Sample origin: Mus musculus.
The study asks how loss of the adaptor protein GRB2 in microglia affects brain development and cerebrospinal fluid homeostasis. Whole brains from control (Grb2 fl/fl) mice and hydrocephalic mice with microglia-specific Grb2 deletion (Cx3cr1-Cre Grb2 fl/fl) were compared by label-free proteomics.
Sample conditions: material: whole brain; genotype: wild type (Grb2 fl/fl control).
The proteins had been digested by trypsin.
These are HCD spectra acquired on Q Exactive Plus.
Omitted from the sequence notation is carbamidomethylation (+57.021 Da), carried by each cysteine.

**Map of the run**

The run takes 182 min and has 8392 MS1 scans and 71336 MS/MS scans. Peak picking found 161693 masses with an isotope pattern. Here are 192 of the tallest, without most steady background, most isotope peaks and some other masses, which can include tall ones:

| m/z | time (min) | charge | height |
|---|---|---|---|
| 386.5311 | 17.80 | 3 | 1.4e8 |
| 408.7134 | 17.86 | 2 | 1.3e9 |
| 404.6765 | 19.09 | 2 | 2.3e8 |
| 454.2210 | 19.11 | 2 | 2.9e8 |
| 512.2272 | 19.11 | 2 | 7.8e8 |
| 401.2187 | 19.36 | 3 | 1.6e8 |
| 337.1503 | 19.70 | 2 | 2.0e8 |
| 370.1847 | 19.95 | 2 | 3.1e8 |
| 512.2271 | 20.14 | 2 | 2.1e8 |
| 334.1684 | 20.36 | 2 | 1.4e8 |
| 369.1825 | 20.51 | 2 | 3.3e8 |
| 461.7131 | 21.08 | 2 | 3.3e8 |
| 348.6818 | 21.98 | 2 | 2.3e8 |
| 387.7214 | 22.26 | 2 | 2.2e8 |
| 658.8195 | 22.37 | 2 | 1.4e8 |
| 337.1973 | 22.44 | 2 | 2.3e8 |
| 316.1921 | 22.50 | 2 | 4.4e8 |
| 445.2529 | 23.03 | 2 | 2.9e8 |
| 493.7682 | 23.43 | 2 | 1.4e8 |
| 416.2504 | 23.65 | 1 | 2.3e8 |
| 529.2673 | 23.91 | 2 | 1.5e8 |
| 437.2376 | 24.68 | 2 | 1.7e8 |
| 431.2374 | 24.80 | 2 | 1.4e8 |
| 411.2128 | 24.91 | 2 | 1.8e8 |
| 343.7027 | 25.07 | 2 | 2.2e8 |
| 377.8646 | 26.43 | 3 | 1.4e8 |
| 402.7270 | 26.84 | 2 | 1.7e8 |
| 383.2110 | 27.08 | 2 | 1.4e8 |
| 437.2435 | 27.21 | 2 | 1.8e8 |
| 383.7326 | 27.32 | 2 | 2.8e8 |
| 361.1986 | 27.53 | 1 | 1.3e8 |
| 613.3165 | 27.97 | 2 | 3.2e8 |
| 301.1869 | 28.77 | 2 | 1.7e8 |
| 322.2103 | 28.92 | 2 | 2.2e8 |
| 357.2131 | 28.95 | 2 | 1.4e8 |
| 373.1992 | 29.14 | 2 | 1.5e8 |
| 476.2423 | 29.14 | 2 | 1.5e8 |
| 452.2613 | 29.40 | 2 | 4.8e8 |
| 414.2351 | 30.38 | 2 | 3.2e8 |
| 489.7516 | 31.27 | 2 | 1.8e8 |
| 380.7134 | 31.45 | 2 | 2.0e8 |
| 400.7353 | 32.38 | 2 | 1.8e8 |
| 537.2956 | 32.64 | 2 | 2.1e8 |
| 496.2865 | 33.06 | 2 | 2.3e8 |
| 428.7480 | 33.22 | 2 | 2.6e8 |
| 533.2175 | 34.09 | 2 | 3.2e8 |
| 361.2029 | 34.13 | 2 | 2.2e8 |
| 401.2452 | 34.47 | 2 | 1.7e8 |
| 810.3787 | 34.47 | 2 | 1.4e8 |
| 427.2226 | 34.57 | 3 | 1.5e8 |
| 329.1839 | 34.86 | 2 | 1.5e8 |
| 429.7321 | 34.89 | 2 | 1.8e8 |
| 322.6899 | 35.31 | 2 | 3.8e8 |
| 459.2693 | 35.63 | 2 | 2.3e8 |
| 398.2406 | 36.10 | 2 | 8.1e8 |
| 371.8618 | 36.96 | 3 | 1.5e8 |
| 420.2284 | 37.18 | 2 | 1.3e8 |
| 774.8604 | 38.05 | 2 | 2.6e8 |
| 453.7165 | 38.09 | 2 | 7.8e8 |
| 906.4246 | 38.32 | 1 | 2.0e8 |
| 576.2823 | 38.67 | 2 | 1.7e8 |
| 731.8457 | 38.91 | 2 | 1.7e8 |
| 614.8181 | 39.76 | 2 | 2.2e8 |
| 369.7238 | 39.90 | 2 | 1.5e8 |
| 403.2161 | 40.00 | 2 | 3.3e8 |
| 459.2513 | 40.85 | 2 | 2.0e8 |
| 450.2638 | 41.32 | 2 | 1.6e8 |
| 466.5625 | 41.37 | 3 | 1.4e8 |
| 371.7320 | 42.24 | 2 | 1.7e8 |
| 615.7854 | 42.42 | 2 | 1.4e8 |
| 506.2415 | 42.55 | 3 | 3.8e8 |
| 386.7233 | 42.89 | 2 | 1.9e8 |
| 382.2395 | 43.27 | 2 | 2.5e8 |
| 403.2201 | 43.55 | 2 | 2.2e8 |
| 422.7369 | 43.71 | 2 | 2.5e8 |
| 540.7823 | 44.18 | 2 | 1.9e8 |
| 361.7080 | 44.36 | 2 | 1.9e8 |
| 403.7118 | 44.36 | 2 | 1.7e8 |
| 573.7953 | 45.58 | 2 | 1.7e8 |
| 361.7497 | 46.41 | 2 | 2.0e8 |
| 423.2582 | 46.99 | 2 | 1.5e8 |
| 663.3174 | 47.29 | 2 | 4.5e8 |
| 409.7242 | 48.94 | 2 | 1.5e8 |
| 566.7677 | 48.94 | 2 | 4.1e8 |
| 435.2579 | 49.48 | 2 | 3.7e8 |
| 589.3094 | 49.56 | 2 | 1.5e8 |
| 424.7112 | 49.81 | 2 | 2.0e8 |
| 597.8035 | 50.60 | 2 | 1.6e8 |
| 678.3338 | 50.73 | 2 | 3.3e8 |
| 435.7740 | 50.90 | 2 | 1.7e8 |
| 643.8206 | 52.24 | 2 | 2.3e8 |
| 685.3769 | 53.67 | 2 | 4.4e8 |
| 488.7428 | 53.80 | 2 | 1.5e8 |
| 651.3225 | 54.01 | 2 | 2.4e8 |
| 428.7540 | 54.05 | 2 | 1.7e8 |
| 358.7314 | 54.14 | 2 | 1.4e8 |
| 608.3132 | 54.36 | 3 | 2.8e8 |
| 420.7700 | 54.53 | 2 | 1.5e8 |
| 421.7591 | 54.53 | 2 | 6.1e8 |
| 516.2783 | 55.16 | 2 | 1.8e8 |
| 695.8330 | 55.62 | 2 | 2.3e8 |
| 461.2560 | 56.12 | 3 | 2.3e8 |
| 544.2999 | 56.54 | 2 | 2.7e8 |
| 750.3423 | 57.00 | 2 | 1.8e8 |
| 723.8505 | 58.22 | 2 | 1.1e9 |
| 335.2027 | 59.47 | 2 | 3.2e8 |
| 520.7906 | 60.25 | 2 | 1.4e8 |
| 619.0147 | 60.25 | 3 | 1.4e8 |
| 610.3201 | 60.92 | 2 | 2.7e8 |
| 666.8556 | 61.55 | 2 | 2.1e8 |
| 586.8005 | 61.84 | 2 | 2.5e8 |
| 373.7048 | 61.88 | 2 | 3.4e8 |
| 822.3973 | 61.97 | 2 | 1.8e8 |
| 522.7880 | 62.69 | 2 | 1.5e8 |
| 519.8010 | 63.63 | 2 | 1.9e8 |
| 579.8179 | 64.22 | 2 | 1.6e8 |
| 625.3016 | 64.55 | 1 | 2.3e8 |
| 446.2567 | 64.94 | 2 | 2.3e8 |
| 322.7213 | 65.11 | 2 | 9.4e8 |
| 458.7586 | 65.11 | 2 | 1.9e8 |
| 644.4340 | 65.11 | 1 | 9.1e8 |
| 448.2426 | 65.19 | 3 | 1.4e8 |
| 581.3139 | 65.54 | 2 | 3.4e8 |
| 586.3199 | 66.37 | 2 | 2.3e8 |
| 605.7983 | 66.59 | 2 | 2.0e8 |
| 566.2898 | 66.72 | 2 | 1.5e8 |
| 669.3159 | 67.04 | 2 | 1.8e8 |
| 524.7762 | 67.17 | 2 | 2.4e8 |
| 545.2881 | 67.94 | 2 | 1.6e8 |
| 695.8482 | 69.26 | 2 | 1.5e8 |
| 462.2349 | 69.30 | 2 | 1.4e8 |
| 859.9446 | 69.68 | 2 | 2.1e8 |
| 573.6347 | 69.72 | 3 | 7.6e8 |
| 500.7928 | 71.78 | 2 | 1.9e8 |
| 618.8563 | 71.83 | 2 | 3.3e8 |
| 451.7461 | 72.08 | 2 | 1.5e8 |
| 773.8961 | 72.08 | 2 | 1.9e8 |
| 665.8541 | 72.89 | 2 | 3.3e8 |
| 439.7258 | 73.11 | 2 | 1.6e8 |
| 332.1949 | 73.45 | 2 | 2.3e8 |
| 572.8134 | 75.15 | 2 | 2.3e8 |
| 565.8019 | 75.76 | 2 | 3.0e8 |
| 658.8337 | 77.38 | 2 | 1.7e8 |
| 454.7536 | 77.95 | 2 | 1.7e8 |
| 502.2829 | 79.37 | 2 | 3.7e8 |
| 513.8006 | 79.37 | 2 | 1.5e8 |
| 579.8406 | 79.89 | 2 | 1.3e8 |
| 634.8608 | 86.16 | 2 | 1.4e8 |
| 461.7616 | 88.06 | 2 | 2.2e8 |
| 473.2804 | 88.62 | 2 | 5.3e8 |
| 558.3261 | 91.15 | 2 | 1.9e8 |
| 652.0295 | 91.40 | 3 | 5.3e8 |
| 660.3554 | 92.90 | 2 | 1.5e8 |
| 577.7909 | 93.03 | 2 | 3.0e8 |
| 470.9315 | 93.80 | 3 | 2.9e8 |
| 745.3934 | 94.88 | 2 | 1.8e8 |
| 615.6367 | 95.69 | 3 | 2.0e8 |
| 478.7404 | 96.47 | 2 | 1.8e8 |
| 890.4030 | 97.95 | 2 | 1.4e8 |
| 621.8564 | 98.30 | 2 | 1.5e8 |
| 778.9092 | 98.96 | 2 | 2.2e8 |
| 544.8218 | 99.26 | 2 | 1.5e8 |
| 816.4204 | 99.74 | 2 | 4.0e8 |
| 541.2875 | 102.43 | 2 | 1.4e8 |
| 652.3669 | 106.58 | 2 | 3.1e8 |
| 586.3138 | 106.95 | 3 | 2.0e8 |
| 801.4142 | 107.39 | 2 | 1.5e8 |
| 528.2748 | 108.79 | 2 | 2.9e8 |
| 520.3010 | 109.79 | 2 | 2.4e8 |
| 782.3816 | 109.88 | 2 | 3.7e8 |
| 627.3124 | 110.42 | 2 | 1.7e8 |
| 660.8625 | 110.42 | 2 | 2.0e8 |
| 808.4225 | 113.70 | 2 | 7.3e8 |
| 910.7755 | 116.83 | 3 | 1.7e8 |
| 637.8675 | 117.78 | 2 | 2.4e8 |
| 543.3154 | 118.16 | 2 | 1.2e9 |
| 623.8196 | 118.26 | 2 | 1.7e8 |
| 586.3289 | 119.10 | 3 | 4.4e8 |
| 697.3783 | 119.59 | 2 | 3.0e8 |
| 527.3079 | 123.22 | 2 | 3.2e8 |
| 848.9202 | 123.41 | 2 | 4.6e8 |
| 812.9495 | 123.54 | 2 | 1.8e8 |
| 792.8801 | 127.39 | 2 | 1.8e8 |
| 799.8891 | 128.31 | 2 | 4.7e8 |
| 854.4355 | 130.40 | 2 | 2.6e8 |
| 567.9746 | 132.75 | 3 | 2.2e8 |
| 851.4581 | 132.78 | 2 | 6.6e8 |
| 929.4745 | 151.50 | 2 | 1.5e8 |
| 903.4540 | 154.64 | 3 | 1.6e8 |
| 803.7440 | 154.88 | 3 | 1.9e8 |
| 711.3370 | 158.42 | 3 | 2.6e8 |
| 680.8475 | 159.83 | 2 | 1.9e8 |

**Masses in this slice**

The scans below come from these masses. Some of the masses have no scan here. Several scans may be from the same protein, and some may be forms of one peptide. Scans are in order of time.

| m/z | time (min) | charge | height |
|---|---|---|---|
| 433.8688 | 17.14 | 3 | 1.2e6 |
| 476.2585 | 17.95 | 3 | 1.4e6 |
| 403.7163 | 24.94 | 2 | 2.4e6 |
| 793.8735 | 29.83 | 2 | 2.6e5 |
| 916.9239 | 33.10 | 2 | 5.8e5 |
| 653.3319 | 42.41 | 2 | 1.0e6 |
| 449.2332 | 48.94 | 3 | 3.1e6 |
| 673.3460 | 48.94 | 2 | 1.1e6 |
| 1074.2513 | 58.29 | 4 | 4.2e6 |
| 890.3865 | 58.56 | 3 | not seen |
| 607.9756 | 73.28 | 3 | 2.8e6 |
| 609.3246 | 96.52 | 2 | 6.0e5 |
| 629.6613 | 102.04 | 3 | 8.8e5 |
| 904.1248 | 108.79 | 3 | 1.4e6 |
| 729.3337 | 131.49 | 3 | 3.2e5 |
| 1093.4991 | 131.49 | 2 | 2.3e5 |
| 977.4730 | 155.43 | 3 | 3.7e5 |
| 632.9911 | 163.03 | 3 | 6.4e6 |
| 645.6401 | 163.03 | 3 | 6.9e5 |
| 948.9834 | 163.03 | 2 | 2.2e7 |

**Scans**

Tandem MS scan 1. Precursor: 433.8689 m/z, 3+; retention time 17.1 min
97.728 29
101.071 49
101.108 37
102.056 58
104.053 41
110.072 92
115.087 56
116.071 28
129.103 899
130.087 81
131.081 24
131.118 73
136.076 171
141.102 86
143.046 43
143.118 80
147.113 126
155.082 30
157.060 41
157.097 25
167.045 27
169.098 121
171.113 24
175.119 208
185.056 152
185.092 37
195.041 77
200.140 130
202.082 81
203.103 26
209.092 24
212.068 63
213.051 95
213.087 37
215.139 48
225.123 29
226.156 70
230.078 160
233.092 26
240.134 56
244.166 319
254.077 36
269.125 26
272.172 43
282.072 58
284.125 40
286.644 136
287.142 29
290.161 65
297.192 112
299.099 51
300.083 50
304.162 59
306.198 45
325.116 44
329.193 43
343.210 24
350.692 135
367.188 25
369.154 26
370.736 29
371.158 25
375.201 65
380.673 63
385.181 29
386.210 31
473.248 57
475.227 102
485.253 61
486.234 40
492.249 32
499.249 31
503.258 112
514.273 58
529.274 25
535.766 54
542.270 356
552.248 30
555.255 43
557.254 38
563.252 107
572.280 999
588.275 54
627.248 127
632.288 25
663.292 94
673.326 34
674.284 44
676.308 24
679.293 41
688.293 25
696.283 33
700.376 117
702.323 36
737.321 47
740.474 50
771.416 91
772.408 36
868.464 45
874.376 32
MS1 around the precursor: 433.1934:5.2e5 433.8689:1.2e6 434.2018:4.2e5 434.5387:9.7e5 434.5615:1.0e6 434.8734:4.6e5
Peptide matches:
1. DNSDPAKPGNER (99%)
Assigned peaks:
m/z 101.108: K immonium
m/z 102.056: E immonium
m/z 175.119: y1
m/z 202.082: a2
m/z 212.068: b2-H2O
m/z 213.051: b2-NH3
m/z 230.078: b2
m/z 269.125: int(PGN)
m/z 284.125: int(DPA)
m/z 286.644: y5++
m/z 297.192: int(PAK)
m/z 299.099: b3-H2O
m/z 300.083: b3-NH3
m/z 304.162: y2
m/z 350.692: y6++
m/z 371.158: int(SDPA)
m/z 386.210: y7++
m/z 475.227: y4
m/z 492.249: y9++
m/z 535.766: y10++
m/z 555.255: y5-NH3
m/z 572.280: y5
m/z 700.376: y6
m/z 771.416: y7
m/z 868.464: y8
Probably co-isolated: RPSSGGPCQAER [z=3] - y3 375.201, y4 503.258, b6 542.270, y5 663.292

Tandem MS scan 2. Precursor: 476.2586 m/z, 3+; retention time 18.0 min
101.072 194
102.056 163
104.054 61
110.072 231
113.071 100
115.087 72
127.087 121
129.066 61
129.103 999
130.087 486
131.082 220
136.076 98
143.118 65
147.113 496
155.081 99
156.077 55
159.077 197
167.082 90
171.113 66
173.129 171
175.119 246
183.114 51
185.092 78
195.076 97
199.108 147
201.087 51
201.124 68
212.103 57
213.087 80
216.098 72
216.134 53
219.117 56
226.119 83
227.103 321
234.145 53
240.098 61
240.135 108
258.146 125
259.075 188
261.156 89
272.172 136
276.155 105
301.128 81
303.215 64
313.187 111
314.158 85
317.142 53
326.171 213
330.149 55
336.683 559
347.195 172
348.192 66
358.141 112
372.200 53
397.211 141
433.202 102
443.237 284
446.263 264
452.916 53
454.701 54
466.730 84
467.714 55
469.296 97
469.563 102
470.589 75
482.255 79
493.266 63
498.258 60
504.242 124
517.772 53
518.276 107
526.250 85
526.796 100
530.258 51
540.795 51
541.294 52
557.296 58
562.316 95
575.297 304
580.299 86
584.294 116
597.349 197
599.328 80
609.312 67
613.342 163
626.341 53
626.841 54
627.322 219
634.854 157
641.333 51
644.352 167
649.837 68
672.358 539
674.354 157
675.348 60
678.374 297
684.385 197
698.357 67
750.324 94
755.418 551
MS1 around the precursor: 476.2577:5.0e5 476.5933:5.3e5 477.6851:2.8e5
Peptide matches:
1. ASQRPSKPEVAEK (99%)
Assigned peaks:
m/z 101.072: Q immonium
m/z 102.056: E immonium
m/z 129.103: y1-H2O
m/z 130.087: y1-NH3
m/z 131.082: a2
m/z 147.113: y1
m/z 159.077: b2
m/z 258.146: y2-H2O
m/z 276.155: y2
m/z 313.187: int(PSK)
m/z 326.171: int(PEV)
m/z 336.683: y6++
m/z 347.195: y3
m/z 372.200: int(SQR)
m/z 397.211: int(PEVA)
m/z 443.237: b4
m/z 446.263: y4
m/z 470.589: parent-NH3+++
m/z 482.255: b9-H2O++
m/z 526.250: int(PEVAE)
m/z 540.795: b10++
m/z 541.294: b10++ M+1
m/z 557.296: y5-H2O
m/z 562.316: y10-NH3++
m/z 599.328: a6
m/z 609.312: b6-H2O
m/z 626.341: y11-NH3++
m/z 626.841: y11-NH3++ M+1
m/z 627.322: b6
m/z 634.854: y11++
m/z 672.358: y6
m/z 678.374: y12++
m/z 755.418: b7

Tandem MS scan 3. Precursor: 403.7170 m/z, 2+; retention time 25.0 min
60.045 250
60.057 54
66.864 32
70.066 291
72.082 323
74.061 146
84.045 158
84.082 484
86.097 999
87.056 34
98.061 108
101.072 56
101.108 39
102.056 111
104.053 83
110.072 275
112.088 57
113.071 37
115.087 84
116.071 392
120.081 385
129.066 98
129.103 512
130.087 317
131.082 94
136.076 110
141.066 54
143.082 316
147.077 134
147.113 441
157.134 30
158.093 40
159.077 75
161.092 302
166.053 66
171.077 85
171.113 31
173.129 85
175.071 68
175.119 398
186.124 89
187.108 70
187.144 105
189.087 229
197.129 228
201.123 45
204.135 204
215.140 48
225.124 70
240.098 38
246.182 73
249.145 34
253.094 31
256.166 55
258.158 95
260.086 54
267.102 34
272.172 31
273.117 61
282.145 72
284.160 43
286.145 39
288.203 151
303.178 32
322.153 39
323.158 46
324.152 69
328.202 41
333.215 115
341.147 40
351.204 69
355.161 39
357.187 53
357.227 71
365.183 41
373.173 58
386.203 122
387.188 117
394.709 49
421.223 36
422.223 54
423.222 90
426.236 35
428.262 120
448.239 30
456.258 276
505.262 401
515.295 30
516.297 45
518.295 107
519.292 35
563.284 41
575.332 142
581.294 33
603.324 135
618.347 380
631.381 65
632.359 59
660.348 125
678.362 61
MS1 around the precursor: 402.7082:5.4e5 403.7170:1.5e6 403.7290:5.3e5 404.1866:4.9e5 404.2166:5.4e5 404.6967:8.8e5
Peptide matches:
1. STLGDSVK (99%)
Assigned peaks:
m/z 60.045: a1
m/z 72.082: V immonium
m/z 74.061: T immonium
m/z 84.082: K-NH3 immonium
m/z 86.097: L/I immonium
m/z 101.108: K immonium
m/z 129.103: y1-H2O
m/z 130.087: y1-NH3
m/z 147.113: y1
m/z 161.092: a2
m/z 171.077: b2-H2O
m/z 189.087: b2
m/z 246.182: y2
m/z 260.086: int(GDS)
m/z 284.160: b3-H2O
m/z 333.215: y3
m/z 373.173: int(LGDS)
m/z 387.188: int(TLGD)
m/z 394.709: parent-H2O++
m/z 448.239: y4
m/z 505.262: y5
m/z 618.347: y6

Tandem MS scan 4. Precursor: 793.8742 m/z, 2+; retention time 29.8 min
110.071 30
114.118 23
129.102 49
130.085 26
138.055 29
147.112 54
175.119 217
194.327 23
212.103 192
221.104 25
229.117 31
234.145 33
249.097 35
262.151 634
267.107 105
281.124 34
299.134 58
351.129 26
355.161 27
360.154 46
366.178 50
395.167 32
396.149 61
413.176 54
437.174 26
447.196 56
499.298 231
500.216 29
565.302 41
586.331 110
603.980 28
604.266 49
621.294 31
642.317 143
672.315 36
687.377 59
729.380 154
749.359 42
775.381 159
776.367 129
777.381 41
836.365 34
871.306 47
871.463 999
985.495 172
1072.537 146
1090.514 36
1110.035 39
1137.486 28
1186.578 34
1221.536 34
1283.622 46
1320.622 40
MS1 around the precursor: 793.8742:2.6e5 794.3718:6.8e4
Peptide matches:
1. ESSPNSNPSTSPGGIR (99%)
Assigned peaks:
m/z 175.119: y1
m/z 212.103: int(PN)
m/z 281.124: int(SPN-H2O)
m/z 299.134: int(SPN)
m/z 413.176: int(PNSN)
m/z 499.298: y5
m/z 586.331: y6
m/z 642.317: y13++
m/z 687.377: y7
m/z 871.463: y9
m/z 1072.537: y11
m/z 1186.578: y12
m/z 1283.622: y13

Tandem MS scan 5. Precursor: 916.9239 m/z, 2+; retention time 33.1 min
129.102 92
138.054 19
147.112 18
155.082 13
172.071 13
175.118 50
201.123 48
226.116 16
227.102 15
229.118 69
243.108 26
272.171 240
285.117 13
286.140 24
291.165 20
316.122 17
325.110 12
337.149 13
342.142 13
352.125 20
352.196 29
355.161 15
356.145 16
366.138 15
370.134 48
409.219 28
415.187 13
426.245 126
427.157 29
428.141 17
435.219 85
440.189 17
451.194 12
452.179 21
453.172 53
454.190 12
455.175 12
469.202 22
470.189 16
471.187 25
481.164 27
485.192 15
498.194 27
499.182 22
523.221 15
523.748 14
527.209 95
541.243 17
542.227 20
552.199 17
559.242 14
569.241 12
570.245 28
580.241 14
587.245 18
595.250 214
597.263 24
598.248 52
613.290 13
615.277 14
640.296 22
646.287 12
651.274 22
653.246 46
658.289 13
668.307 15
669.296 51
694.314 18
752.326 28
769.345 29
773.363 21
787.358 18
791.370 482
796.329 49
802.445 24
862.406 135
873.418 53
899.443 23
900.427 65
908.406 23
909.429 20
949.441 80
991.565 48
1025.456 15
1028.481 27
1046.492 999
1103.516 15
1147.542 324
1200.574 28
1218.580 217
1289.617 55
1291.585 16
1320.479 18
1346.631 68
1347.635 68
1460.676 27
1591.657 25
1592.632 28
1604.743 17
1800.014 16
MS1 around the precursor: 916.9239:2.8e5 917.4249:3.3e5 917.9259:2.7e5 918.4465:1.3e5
Peptide matches:
1. VEGSNGAATPSAPVCGSGSK (99%)
Assigned peaks:
m/z 129.102: y1-H2O
m/z 147.112: y1
m/z 172.071: int(NG)
m/z 201.123: a2
m/z 229.118: b2
m/z 243.108: int(NGA)
m/z 286.140: b3
m/z 291.165: y3
m/z 316.122: int(GSNG)
m/z 355.161: b4-H2O
m/z 435.219: y5
m/z 469.202: b5-H2O
m/z 470.189: b5-NH3
m/z 523.748: y11++
m/z 527.209: b6-NH3
m/z 595.250: y6
m/z 597.263: b7-H2O
m/z 598.248: b7-NH3
m/z 615.277: b7
m/z 668.307: b8-H2O
m/z 694.314: y7
m/z 769.345: b9-H2O
m/z 773.363: y8-H2O
m/z 787.358: b9
m/z 791.370: y8
m/z 862.406: y9
m/z 908.406: parent-NH3++
m/z 949.441: y10
m/z 1025.456: b12-NH3
m/z 1028.481: y11-H2O
m/z 1046.492: y11
m/z 1147.542: y12
m/z 1200.574: y13-H2O
m/z 1218.580: y13
m/z 1289.617: y14
m/z 1346.631: y15
m/z 1347.635: y15 M+1
m/z 1460.676: y16
m/z 1604.743: y18

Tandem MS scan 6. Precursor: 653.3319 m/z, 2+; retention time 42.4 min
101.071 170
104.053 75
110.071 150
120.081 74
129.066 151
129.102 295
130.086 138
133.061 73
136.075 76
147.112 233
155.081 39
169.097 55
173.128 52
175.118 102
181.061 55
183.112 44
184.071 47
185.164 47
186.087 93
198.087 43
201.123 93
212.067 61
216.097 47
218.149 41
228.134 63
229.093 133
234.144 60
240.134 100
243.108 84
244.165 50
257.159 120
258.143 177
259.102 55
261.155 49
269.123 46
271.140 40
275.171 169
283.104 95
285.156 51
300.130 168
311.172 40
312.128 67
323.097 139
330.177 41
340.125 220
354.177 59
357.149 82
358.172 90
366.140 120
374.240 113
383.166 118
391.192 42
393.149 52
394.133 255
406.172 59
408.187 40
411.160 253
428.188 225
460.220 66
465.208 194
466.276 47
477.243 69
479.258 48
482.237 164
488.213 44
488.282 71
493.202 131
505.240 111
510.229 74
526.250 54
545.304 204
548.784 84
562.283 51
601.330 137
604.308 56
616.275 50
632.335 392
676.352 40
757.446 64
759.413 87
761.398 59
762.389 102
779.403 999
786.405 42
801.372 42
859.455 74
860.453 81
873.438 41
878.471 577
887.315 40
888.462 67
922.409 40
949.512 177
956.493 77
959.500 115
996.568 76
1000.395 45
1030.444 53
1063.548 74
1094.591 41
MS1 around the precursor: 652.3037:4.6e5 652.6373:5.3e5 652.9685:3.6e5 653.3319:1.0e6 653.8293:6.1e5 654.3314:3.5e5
Peptide matches:
1. GANNAVFSGNVQK (99%)
Assigned peaks:
m/z 101.071: a2
m/z 120.081: F immonium
m/z 129.066: b2
m/z 129.102: y1-H2O
m/z 130.086: y1-NH3
m/z 147.112: y1
m/z 186.087: int(AN)
m/z 228.134: int(VQ)
m/z 229.093: int(NN)
m/z 243.108: b3
m/z 257.159: y2-H2O
m/z 258.143: y2-NH3
m/z 259.102: int(SGN)
m/z 271.140: int(GNV)
m/z 275.171: y2
m/z 285.156: int(NAV)
m/z 300.130: int(ANN)
m/z 340.125: b4-NH3
m/z 357.149: b4
m/z 358.172: int(SGNV)
m/z 374.240: y3
m/z 406.172: int(FSGN)
m/z 411.160: b5-NH3
m/z 428.188: b5
m/z 488.282: y4
m/z 510.229: b6-NH3
m/z 545.304: y5
m/z 632.335: y6
m/z 761.398: y7-H2O
m/z 779.403: y7
m/z 860.453: y8-H2O
m/z 878.471: y8
m/z 949.512: y9
m/z 1063.548: y10

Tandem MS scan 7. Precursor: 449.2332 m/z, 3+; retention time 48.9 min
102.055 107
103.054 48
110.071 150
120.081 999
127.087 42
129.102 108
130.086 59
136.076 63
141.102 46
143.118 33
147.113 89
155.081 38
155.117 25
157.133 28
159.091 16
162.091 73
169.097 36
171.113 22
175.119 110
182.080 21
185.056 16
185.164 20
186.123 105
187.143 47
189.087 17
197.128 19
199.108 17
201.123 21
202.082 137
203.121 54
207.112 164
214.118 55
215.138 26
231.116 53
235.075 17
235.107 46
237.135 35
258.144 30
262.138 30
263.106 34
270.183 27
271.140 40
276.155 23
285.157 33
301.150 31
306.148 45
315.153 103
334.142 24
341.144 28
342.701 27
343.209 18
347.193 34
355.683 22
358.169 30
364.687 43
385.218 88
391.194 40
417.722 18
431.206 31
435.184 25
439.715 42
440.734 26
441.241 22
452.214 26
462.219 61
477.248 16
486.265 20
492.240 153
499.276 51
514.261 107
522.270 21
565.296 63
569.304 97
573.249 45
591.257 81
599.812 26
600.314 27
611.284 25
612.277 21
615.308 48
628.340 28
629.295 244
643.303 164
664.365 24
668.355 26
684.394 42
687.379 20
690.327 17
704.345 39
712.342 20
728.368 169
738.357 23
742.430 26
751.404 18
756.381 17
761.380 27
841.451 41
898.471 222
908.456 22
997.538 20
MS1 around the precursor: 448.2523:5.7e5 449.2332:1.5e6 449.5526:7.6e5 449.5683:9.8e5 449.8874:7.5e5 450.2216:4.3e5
Peptide matches:
1. FSNVGLVHTSER (99%)
Assigned peaks:
m/z 102.055: E immonium
m/z 110.071: H immonium
m/z 120.081: F immonium
m/z 143.118: int(GL-CO)
m/z 171.113: int(GL)
m/z 175.119: y1
m/z 186.123: int(NV-CO)
m/z 189.087: int(TS)
m/z 202.082: int(SN)
m/z 207.112: a2
m/z 214.118: int(NV)
m/z 235.107: b2
m/z 237.135: int(VH)
m/z 270.183: int(VGL)
m/z 271.140: int(NVG)
m/z 301.150: int(SNV)
m/z 306.148: y5-H2O++
m/z 315.153: y5++
m/z 355.683: y6-H2O++
m/z 358.169: int(SNVG)
m/z 364.687: y6++
m/z 391.194: y3
m/z 440.734: y8-H2O++
m/z 492.240: y4
m/z 499.276: y9++
m/z 599.812: y11++
m/z 600.314: b6-H2O
m/z 611.284: y5-H2O
m/z 612.277: y5-NH3
m/z 629.295: y5
m/z 728.368: y6
m/z 841.451: y7
m/z 898.471: y8
m/z 997.538: y9

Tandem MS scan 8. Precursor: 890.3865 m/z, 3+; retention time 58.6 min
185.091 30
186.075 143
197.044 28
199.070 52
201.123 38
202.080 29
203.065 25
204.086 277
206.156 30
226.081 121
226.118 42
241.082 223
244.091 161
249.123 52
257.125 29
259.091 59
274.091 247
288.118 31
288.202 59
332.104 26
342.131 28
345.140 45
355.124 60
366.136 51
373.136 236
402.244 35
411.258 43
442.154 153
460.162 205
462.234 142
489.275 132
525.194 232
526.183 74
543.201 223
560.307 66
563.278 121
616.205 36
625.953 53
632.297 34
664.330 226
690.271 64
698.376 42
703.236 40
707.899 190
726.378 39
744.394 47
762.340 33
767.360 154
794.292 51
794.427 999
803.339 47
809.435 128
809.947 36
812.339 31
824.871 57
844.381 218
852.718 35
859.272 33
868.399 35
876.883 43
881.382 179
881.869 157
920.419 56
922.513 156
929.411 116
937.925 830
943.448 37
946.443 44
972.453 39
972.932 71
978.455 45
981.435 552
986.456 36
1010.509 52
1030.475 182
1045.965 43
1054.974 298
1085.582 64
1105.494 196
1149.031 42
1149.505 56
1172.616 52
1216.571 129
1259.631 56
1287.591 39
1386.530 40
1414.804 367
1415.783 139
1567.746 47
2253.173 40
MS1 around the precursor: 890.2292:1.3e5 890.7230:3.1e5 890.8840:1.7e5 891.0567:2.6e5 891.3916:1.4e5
Peptide matches:
1. [Acetyl]-SENSTFSPEDCNSSYKPHASNLR (99%)
Assigned peaks:
m/z 185.091: int(SP)
m/z 202.080: int(NS)
m/z 226.081: int(EN-H2O)
m/z 241.082: b2-H2O
m/z 244.091: int(EN)
m/z 249.123: int(TF)
m/z 259.091: b2
m/z 288.202: y2
m/z 345.140: a3
m/z 355.124: b3-H2O
m/z 373.136: b3
m/z 402.244: y3
m/z 442.154: b4-H2O
m/z 460.162: b4
m/z 489.275: y4
m/z 543.201: b5-H2O
m/z 560.307: y5
m/z 690.271: b6-H2O
m/z 703.236: int(PEDCNS)
m/z 767.360: y13++
m/z 794.427: y7
m/z 824.871: y14++
m/z 922.513: y8
m/z 929.411: y16-NH3++
m/z 937.925: y16++
m/z 972.932: y17-NH3++
m/z 981.435: y17++
m/z 1045.965: y18-H2O++
m/z 1054.974: y18++
m/z 1085.582: y9
m/z 1105.494: y19++
m/z 1149.031: y20++
m/z 1172.616: y10
m/z 1259.631: y11

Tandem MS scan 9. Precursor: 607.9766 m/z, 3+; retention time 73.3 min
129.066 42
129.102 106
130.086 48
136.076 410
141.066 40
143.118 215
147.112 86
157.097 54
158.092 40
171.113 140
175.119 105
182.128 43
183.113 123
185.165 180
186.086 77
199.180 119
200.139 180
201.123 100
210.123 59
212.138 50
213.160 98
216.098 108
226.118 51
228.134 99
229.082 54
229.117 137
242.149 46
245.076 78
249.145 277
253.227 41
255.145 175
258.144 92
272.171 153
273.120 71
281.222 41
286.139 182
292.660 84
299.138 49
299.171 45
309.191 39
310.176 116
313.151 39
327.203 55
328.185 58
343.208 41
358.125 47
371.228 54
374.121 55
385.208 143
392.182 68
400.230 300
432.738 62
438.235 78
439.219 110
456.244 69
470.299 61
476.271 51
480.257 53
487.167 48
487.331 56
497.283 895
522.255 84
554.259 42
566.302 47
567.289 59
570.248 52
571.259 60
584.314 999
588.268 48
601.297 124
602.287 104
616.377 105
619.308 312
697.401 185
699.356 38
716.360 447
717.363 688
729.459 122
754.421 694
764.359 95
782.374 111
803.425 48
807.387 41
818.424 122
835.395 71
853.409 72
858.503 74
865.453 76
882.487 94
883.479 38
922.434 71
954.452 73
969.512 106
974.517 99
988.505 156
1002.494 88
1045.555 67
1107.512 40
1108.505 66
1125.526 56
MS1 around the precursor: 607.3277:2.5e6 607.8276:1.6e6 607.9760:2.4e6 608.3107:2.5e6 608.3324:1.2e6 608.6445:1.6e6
Peptide matches:
1. QVVEYYASQGISPGAPR (99%)
Assigned peaks:
m/z 129.066: int(GA)
m/z 136.076: Y immonium
m/z 143.118: int(GI-CO)
m/z 158.092: y1-NH3
m/z 171.113: int(GI)
m/z 175.119: y1
m/z 183.113: int(IS-H2O)
m/z 186.086: int(QG)
m/z 200.139: a2
m/z 201.123: int(IS)
m/z 210.123: b2-H2O
m/z 216.098: int(SQ)
m/z 226.118: int(PGA)
m/z 228.134: b2
m/z 229.117: int(VE)
m/z 249.145: y5++
m/z 255.145: y2-NH3
m/z 258.144: int(GIS)
m/z 272.171: y2
m/z 273.120: int(SQG)
m/z 292.660: y6++
m/z 299.171: int(QGI)
m/z 309.191: b3-H2O
m/z 310.176: b3-NH3
m/z 313.151: int(SPGA)
m/z 327.203: b3
m/z 328.185: int(VVE)
m/z 343.208: y3
m/z 392.182: int(VEY)
m/z 400.230: y4
m/z 432.738: y9-H2O++
m/z 438.235: b4-H2O
m/z 439.219: b4-NH3
m/z 456.244: b4
m/z 480.257: y5-NH3
m/z 497.283: y5
m/z 566.302: y6-H2O
m/z 567.289: y6-NH3
m/z 584.314: y6
m/z 601.297: b5-H2O
m/z 602.287: b5-NH3
m/z 619.308: b5
m/z 697.401: y7
m/z 754.421: y8
m/z 764.359: b6-H2O
m/z 782.374: b6
m/z 835.395: b7-H2O
m/z 853.409: b7
m/z 865.453: y9-NH3
m/z 922.434: b8-H2O
m/z 969.512: y10
m/z 1107.512: b10-H2O
m/z 1125.526: b10

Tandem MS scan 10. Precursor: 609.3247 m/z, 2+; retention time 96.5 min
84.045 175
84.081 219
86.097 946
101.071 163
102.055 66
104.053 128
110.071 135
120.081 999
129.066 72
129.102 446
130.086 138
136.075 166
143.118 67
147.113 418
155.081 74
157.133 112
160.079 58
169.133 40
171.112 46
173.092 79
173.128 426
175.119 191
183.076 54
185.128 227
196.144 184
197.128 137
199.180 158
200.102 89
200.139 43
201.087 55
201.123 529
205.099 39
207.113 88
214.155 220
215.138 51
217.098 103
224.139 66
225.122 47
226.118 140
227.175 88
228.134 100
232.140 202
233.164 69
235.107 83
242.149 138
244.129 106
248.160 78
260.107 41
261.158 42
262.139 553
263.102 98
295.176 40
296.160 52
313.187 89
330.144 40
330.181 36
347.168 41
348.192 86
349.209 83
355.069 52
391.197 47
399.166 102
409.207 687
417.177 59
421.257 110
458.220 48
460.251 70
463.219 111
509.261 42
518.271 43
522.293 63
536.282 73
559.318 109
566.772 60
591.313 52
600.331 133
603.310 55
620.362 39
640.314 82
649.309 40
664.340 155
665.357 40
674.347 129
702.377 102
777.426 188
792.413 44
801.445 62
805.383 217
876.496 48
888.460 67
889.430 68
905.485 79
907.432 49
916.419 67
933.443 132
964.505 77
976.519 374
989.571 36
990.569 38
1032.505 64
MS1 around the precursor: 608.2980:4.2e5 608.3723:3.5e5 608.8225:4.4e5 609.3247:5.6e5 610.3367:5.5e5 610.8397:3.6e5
Peptide matches:
1. LAVQMDVLDGR with an M+1 precursor (99%)
Assigned peaks:
m/z 84.045: Q-NH3 immonium
m/z 86.097: L/I immonium
m/z 101.071: Q immonium
m/z 104.053: M immonium
m/z 157.133: a2
m/z 175.119: y1
m/z 185.128: b2
m/z 232.140: y2
m/z 330.144: y3-NH3
m/z 347.168: y3
m/z 458.220: y8-H2O++
m/z 460.251: y4
m/z 559.318: y5
m/z 640.314: b6-H2O
m/z 674.347: y6
m/z 805.383: y7
m/z 916.419: y8-NH3
m/z 933.443: y8
m/z 1032.505: y9

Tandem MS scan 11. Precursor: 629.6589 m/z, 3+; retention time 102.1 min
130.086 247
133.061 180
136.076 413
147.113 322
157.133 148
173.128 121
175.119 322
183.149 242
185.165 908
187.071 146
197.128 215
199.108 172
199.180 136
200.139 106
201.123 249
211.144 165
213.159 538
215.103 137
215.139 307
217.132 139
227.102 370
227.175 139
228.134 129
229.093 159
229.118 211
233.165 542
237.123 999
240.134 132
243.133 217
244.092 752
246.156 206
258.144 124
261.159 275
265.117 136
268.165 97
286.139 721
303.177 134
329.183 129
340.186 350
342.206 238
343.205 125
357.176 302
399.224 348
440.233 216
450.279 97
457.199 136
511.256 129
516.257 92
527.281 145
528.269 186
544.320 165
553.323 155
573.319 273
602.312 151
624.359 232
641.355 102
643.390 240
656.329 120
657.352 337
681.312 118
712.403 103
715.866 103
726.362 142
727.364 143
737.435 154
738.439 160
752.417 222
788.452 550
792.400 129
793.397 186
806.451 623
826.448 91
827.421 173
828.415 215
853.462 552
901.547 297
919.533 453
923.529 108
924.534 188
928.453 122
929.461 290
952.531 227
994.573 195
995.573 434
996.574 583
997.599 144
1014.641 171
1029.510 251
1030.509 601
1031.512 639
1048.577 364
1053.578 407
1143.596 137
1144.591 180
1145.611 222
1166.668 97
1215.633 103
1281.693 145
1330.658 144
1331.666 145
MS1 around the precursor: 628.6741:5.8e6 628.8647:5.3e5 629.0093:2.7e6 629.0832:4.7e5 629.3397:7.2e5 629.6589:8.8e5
Peptide matches:
1. TYNNLDITVTQALQHR (90%)
Assigned peaks:
m/z 136.076: Y immonium
m/z 175.119: y1
m/z 237.123: a2
m/z 265.117: b2
m/z 440.233: y3
m/z 553.323: y4
m/z 624.359: y5
m/z 641.355: y11++
m/z 752.417: y6
m/z 853.462: y7
m/z 952.531: y8
m/z 1053.578: y9
m/z 1166.668: y10
m/z 1281.693: y11

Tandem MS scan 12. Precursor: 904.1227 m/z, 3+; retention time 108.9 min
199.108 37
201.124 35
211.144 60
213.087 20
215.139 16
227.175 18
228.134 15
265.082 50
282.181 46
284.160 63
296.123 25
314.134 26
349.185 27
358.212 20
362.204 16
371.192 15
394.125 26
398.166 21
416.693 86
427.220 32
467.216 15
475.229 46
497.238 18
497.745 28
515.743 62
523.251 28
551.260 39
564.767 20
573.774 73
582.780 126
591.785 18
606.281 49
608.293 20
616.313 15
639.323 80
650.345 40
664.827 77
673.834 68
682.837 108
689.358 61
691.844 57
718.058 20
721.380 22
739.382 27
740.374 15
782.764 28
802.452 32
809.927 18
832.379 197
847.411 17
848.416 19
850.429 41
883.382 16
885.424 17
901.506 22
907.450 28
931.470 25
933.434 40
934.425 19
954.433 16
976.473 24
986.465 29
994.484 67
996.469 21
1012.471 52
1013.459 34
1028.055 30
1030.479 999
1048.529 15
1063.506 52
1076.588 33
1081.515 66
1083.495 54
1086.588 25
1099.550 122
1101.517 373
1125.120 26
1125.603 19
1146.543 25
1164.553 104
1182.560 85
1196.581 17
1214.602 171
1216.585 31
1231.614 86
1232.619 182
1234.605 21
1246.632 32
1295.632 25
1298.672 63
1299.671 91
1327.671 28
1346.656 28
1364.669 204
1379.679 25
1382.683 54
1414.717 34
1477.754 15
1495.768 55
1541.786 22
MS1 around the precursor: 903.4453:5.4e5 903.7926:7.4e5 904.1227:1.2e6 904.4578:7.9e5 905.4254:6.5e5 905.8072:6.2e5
Peptide matches: no confident match

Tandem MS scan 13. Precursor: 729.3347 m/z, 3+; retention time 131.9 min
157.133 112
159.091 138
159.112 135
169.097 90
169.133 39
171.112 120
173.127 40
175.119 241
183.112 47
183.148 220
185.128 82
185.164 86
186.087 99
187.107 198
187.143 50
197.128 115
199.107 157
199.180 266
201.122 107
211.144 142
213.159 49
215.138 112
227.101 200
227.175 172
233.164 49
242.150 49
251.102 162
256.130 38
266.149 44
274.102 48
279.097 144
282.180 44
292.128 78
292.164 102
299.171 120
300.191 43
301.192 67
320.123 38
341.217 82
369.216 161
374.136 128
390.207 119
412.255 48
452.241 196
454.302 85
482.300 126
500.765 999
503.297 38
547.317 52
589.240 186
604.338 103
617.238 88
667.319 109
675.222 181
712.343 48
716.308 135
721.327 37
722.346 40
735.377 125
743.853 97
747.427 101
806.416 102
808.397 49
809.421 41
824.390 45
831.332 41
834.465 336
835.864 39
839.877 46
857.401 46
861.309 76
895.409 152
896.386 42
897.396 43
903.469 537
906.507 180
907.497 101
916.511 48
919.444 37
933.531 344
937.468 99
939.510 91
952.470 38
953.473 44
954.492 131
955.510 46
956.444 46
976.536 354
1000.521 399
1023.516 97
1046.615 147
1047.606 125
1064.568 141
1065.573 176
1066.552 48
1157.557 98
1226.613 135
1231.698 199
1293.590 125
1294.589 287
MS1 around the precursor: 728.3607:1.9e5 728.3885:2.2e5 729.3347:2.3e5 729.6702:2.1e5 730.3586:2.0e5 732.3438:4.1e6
Peptide matches:
1. [Acetyl]-SDPEM[Oxidation]GWVPEPPAMTLGASR (99%)
Assigned peaks:
m/z 159.091: W immonium
m/z 175.119: y1
m/z 242.150: int(LGA)
m/z 266.149: int(PPA)
m/z 374.136: int(PEM[Oxidation])
m/z 390.207: y4
m/z 452.241: y9++
m/z 500.765: y10++
m/z 503.297: y5
m/z 604.338: y6
m/z 617.238: int(PEM[Oxidation]GW)
m/z 675.222: b6
m/z 716.308: int(PEM[Oxidation]GWV)
m/z 735.377: y7
m/z 806.416: y8
m/z 861.309: b7
m/z 903.469: y9
m/z 1000.521: y10
m/z 1226.613: y12

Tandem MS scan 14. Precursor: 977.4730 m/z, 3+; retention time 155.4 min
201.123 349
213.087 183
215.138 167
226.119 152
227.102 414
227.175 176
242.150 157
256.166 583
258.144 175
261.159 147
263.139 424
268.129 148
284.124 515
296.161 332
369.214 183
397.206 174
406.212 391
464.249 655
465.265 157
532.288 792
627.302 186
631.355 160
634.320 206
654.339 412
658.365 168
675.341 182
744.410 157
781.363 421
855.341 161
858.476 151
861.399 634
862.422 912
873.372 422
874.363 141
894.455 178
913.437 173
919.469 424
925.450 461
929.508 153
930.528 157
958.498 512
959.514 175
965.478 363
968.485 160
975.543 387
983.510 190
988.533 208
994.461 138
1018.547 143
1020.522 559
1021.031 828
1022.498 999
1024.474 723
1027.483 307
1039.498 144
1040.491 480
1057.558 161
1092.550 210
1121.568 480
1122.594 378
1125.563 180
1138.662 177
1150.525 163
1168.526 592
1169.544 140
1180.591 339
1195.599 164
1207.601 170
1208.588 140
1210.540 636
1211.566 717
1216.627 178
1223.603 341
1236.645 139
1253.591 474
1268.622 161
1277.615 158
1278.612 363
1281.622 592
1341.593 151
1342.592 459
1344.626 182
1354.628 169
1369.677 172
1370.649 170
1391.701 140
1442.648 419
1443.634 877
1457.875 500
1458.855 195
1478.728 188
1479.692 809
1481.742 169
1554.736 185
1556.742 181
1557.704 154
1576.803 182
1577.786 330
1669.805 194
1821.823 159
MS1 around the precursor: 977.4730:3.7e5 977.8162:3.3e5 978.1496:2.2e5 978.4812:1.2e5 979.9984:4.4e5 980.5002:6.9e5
Peptide matches:
1. SVSDGQESTPPTPAPTSGIVGALM[Oxidation]EVMQK (90%)
Assigned peaks:
m/z 258.144: y2-NH3
m/z 406.212: y3
m/z 634.320: y5
m/z 781.363: y6
m/z 894.455: y7
m/z 958.498: y9-CH4SO
m/z 965.478: y8
m/z 988.533: y20-CH4SO++
m/z 1020.522: y20++
m/z 1021.031: y20++ M+1
m/z 1022.498: y9
m/z 1121.568: y10
m/z 1168.526: b12-H2O
m/z 1216.627: y11-H2O
m/z 1354.628: b14
m/z 1576.803: y15

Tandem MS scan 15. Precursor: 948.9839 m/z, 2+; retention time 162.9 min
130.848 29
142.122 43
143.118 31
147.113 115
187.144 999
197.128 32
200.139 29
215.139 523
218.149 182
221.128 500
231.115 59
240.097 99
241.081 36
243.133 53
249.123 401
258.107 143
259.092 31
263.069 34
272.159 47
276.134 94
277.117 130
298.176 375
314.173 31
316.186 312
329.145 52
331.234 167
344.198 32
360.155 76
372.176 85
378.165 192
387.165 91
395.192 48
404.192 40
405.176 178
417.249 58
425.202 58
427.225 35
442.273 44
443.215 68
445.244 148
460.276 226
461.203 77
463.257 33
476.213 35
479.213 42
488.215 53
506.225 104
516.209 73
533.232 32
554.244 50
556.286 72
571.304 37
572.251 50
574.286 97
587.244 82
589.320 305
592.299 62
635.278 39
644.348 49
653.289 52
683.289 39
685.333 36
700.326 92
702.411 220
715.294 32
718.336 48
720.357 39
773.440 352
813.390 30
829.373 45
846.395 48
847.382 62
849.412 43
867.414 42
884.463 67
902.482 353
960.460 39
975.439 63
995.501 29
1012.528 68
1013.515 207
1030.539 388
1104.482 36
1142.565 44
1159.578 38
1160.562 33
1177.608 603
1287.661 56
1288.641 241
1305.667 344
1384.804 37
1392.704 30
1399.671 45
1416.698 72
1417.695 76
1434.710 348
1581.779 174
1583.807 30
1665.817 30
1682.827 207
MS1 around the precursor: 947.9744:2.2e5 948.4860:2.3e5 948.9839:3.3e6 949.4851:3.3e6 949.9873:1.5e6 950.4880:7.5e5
Peptide matches:
1. TITFEQFQEALEELAK (99%)
Assigned peaks:
m/z 147.113: y1
m/z 187.144: a2
m/z 197.128: b2-H2O
m/z 200.139: y2-H2O
m/z 215.139: b2
m/z 218.149: y2
m/z 221.128: int(TF-CO)
m/z 231.115: int(TF-H2O)
m/z 240.097: int(EQ-H2O)
m/z 241.081: int(EE-H2O)
m/z 243.133: int(LE)
m/z 249.123: int(TF)
m/z 258.107: int(EQ)
m/z 259.092: int(EE)
m/z 276.134: int(QF)
m/z 277.117: int(FE)
m/z 298.176: b3-H2O
m/z 314.173: int(EAL)
m/z 316.186: b3
m/z 329.145: int(QEA)
m/z 331.234: y3
m/z 360.155: int(TFE-H2O)
m/z 372.176: int(LEE)
m/z 378.165: int(TFE)
m/z 387.165: int(FEQ-H2O)
m/z 404.192: int(QFQ)
m/z 405.176: int(FEQ)
m/z 443.215: int(EALE)
m/z 445.244: b4-H2O
m/z 460.276: y4
m/z 463.257: b4
m/z 476.213: int(FQEA)
m/z 506.225: int(TFEQ)
m/z 533.232: int(EQFQ)
m/z 571.304: y5-H2O
m/z 574.286: b5-H2O
m/z 589.320: y5
m/z 592.299: b5
m/z 720.357: b6
m/z 773.440: y7
m/z 849.412: b7-H2O
m/z 902.482: y8
m/z 1012.528: y9-H2O
m/z 1013.515: y9-NH3
m/z 1030.539: y9
m/z 1177.608: y10
m/z 1287.661: y11-H2O
m/z 1288.641: y11-NH3
m/z 1305.667: y11
m/z 1416.698: y12-H2O
m/z 1417.695: y12-NH3
m/z 1434.710: y12
m/z 1581.779: y13
m/z 1682.827: y14

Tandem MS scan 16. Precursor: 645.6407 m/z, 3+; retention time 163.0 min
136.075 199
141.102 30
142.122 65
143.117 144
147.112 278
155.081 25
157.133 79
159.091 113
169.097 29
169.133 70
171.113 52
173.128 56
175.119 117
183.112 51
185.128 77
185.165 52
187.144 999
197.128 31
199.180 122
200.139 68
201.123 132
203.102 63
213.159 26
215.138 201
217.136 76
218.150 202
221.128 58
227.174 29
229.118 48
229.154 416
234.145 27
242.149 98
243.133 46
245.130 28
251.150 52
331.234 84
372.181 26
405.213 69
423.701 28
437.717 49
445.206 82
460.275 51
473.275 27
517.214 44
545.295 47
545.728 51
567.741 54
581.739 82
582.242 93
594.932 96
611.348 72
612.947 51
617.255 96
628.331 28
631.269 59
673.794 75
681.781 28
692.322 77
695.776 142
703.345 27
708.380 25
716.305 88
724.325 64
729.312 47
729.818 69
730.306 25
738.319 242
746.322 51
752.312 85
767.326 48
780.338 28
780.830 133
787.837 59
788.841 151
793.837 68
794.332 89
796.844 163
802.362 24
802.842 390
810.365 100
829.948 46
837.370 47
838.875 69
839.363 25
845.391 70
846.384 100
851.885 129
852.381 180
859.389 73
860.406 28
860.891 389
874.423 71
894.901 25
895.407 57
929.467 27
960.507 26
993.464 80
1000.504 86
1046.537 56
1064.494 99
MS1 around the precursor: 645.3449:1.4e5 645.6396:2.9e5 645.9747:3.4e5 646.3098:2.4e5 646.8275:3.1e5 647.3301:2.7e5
Peptide matches:
1. TITFEQFQEALEELAK plus a calcium ion in place of two protons (+37.947 Da), site not determined (40%)
2. something else (60%)
Assigned peaks:
m/z 147.112: y1
m/z 187.144: a2
m/z 197.128: b2-H2O
m/z 200.139: y2-H2O
m/z 201.123: y2-NH3
m/z 215.138: b2
m/z 218.150: y2
m/z 331.234: y3
m/z 460.275: y4
m/z 810.365: y13++
m/z 851.885: y14-H2O++
m/z 852.381: y14-NH3++
m/z 860.891: y14++

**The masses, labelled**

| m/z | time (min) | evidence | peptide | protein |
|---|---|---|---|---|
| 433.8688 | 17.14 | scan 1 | DNSDPAKPGNER | Hdgfl2 |
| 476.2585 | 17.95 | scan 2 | ASQRPSKPEVAEK | Btbd8 |
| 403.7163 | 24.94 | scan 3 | STLGDSVK | Btbd8 |
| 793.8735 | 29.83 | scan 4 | ESSPNSNPSTSPGGIR | Prkag2 |
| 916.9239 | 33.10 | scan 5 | VEGSNGAATPSAPVCGSGSK | Srcin1 |
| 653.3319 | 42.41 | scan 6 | GANNAVFSGNVQK | a variant or close relative of Btbd8 |
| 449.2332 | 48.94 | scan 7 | FSNVGLVHTSER | Srcin1 |
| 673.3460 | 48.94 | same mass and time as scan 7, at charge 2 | FSNVGLVHTSER | Srcin1 |
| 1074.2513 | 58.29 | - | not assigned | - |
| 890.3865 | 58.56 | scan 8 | [Acetyl]-SENSTFSPEDCNSSYKPHASNLR | 6-phosphofructo-2-kinase/fructose-2,6-bisphosphatase 2 (Q8CDS6) |
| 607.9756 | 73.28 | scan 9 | QVVEYYASQGISPGAPR | Cpne6 |
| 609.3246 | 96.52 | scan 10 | LAVQMDVLDGR with an M+1 precursor | Ttc5 |
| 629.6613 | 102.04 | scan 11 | TYNNLDITVTQALQHR | Prkag2 |
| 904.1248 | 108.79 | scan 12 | not assigned | - |
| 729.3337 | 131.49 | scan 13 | [Acetyl]-SDPEM[Oxidation]GWVPEPPAMTLGASR | Cpne6 |
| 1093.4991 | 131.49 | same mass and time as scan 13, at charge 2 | [Acetyl]-SDPEM[Oxidation]GWVPEPPAMTLGASR | Cpne6 |
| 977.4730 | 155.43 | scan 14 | SVSDGQESTPPTPAPTSGIVGALM[Oxidation]EVMQK | Wasl |
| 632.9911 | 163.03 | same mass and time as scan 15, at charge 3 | TITFEQFQEALEELAK | Tppp |
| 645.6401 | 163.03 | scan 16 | TITFEQFQEALEELAK, carrying a calcium ion in place of two protons (+37.947 Da) at an undetermined site (only a guess) | Tppp, if the peptide is right |
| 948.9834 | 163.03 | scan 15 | TITFEQFQEALEELAK | Tppp |

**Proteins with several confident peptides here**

- Scans 2, 3 and 6: 3 peptides of BTB/POZ domain-containing protein 8 (Btbd8, D3YUB6) or of its close relatives.
- Scans 4 and 11: 2 peptides of 5'-AMP-activated protein kinase subunit gamma-2 (Prkag2, Q91WG5). These scans cover residues 133-148 and 483-498 of its 566 residues.
- Scans 5 and 7: 2 peptides of SRC kinase signaling inhibitor 1 (Srcin1, Q9QWI6). These scans cover residues 78-89 and 667-686 of its 1250 residues.
- Scans 9 and 13: 2 peptides of Copine-6 (Cpne6, Q9Z140). These scans cover residues 2-21 and 529-545 of its 557 residues.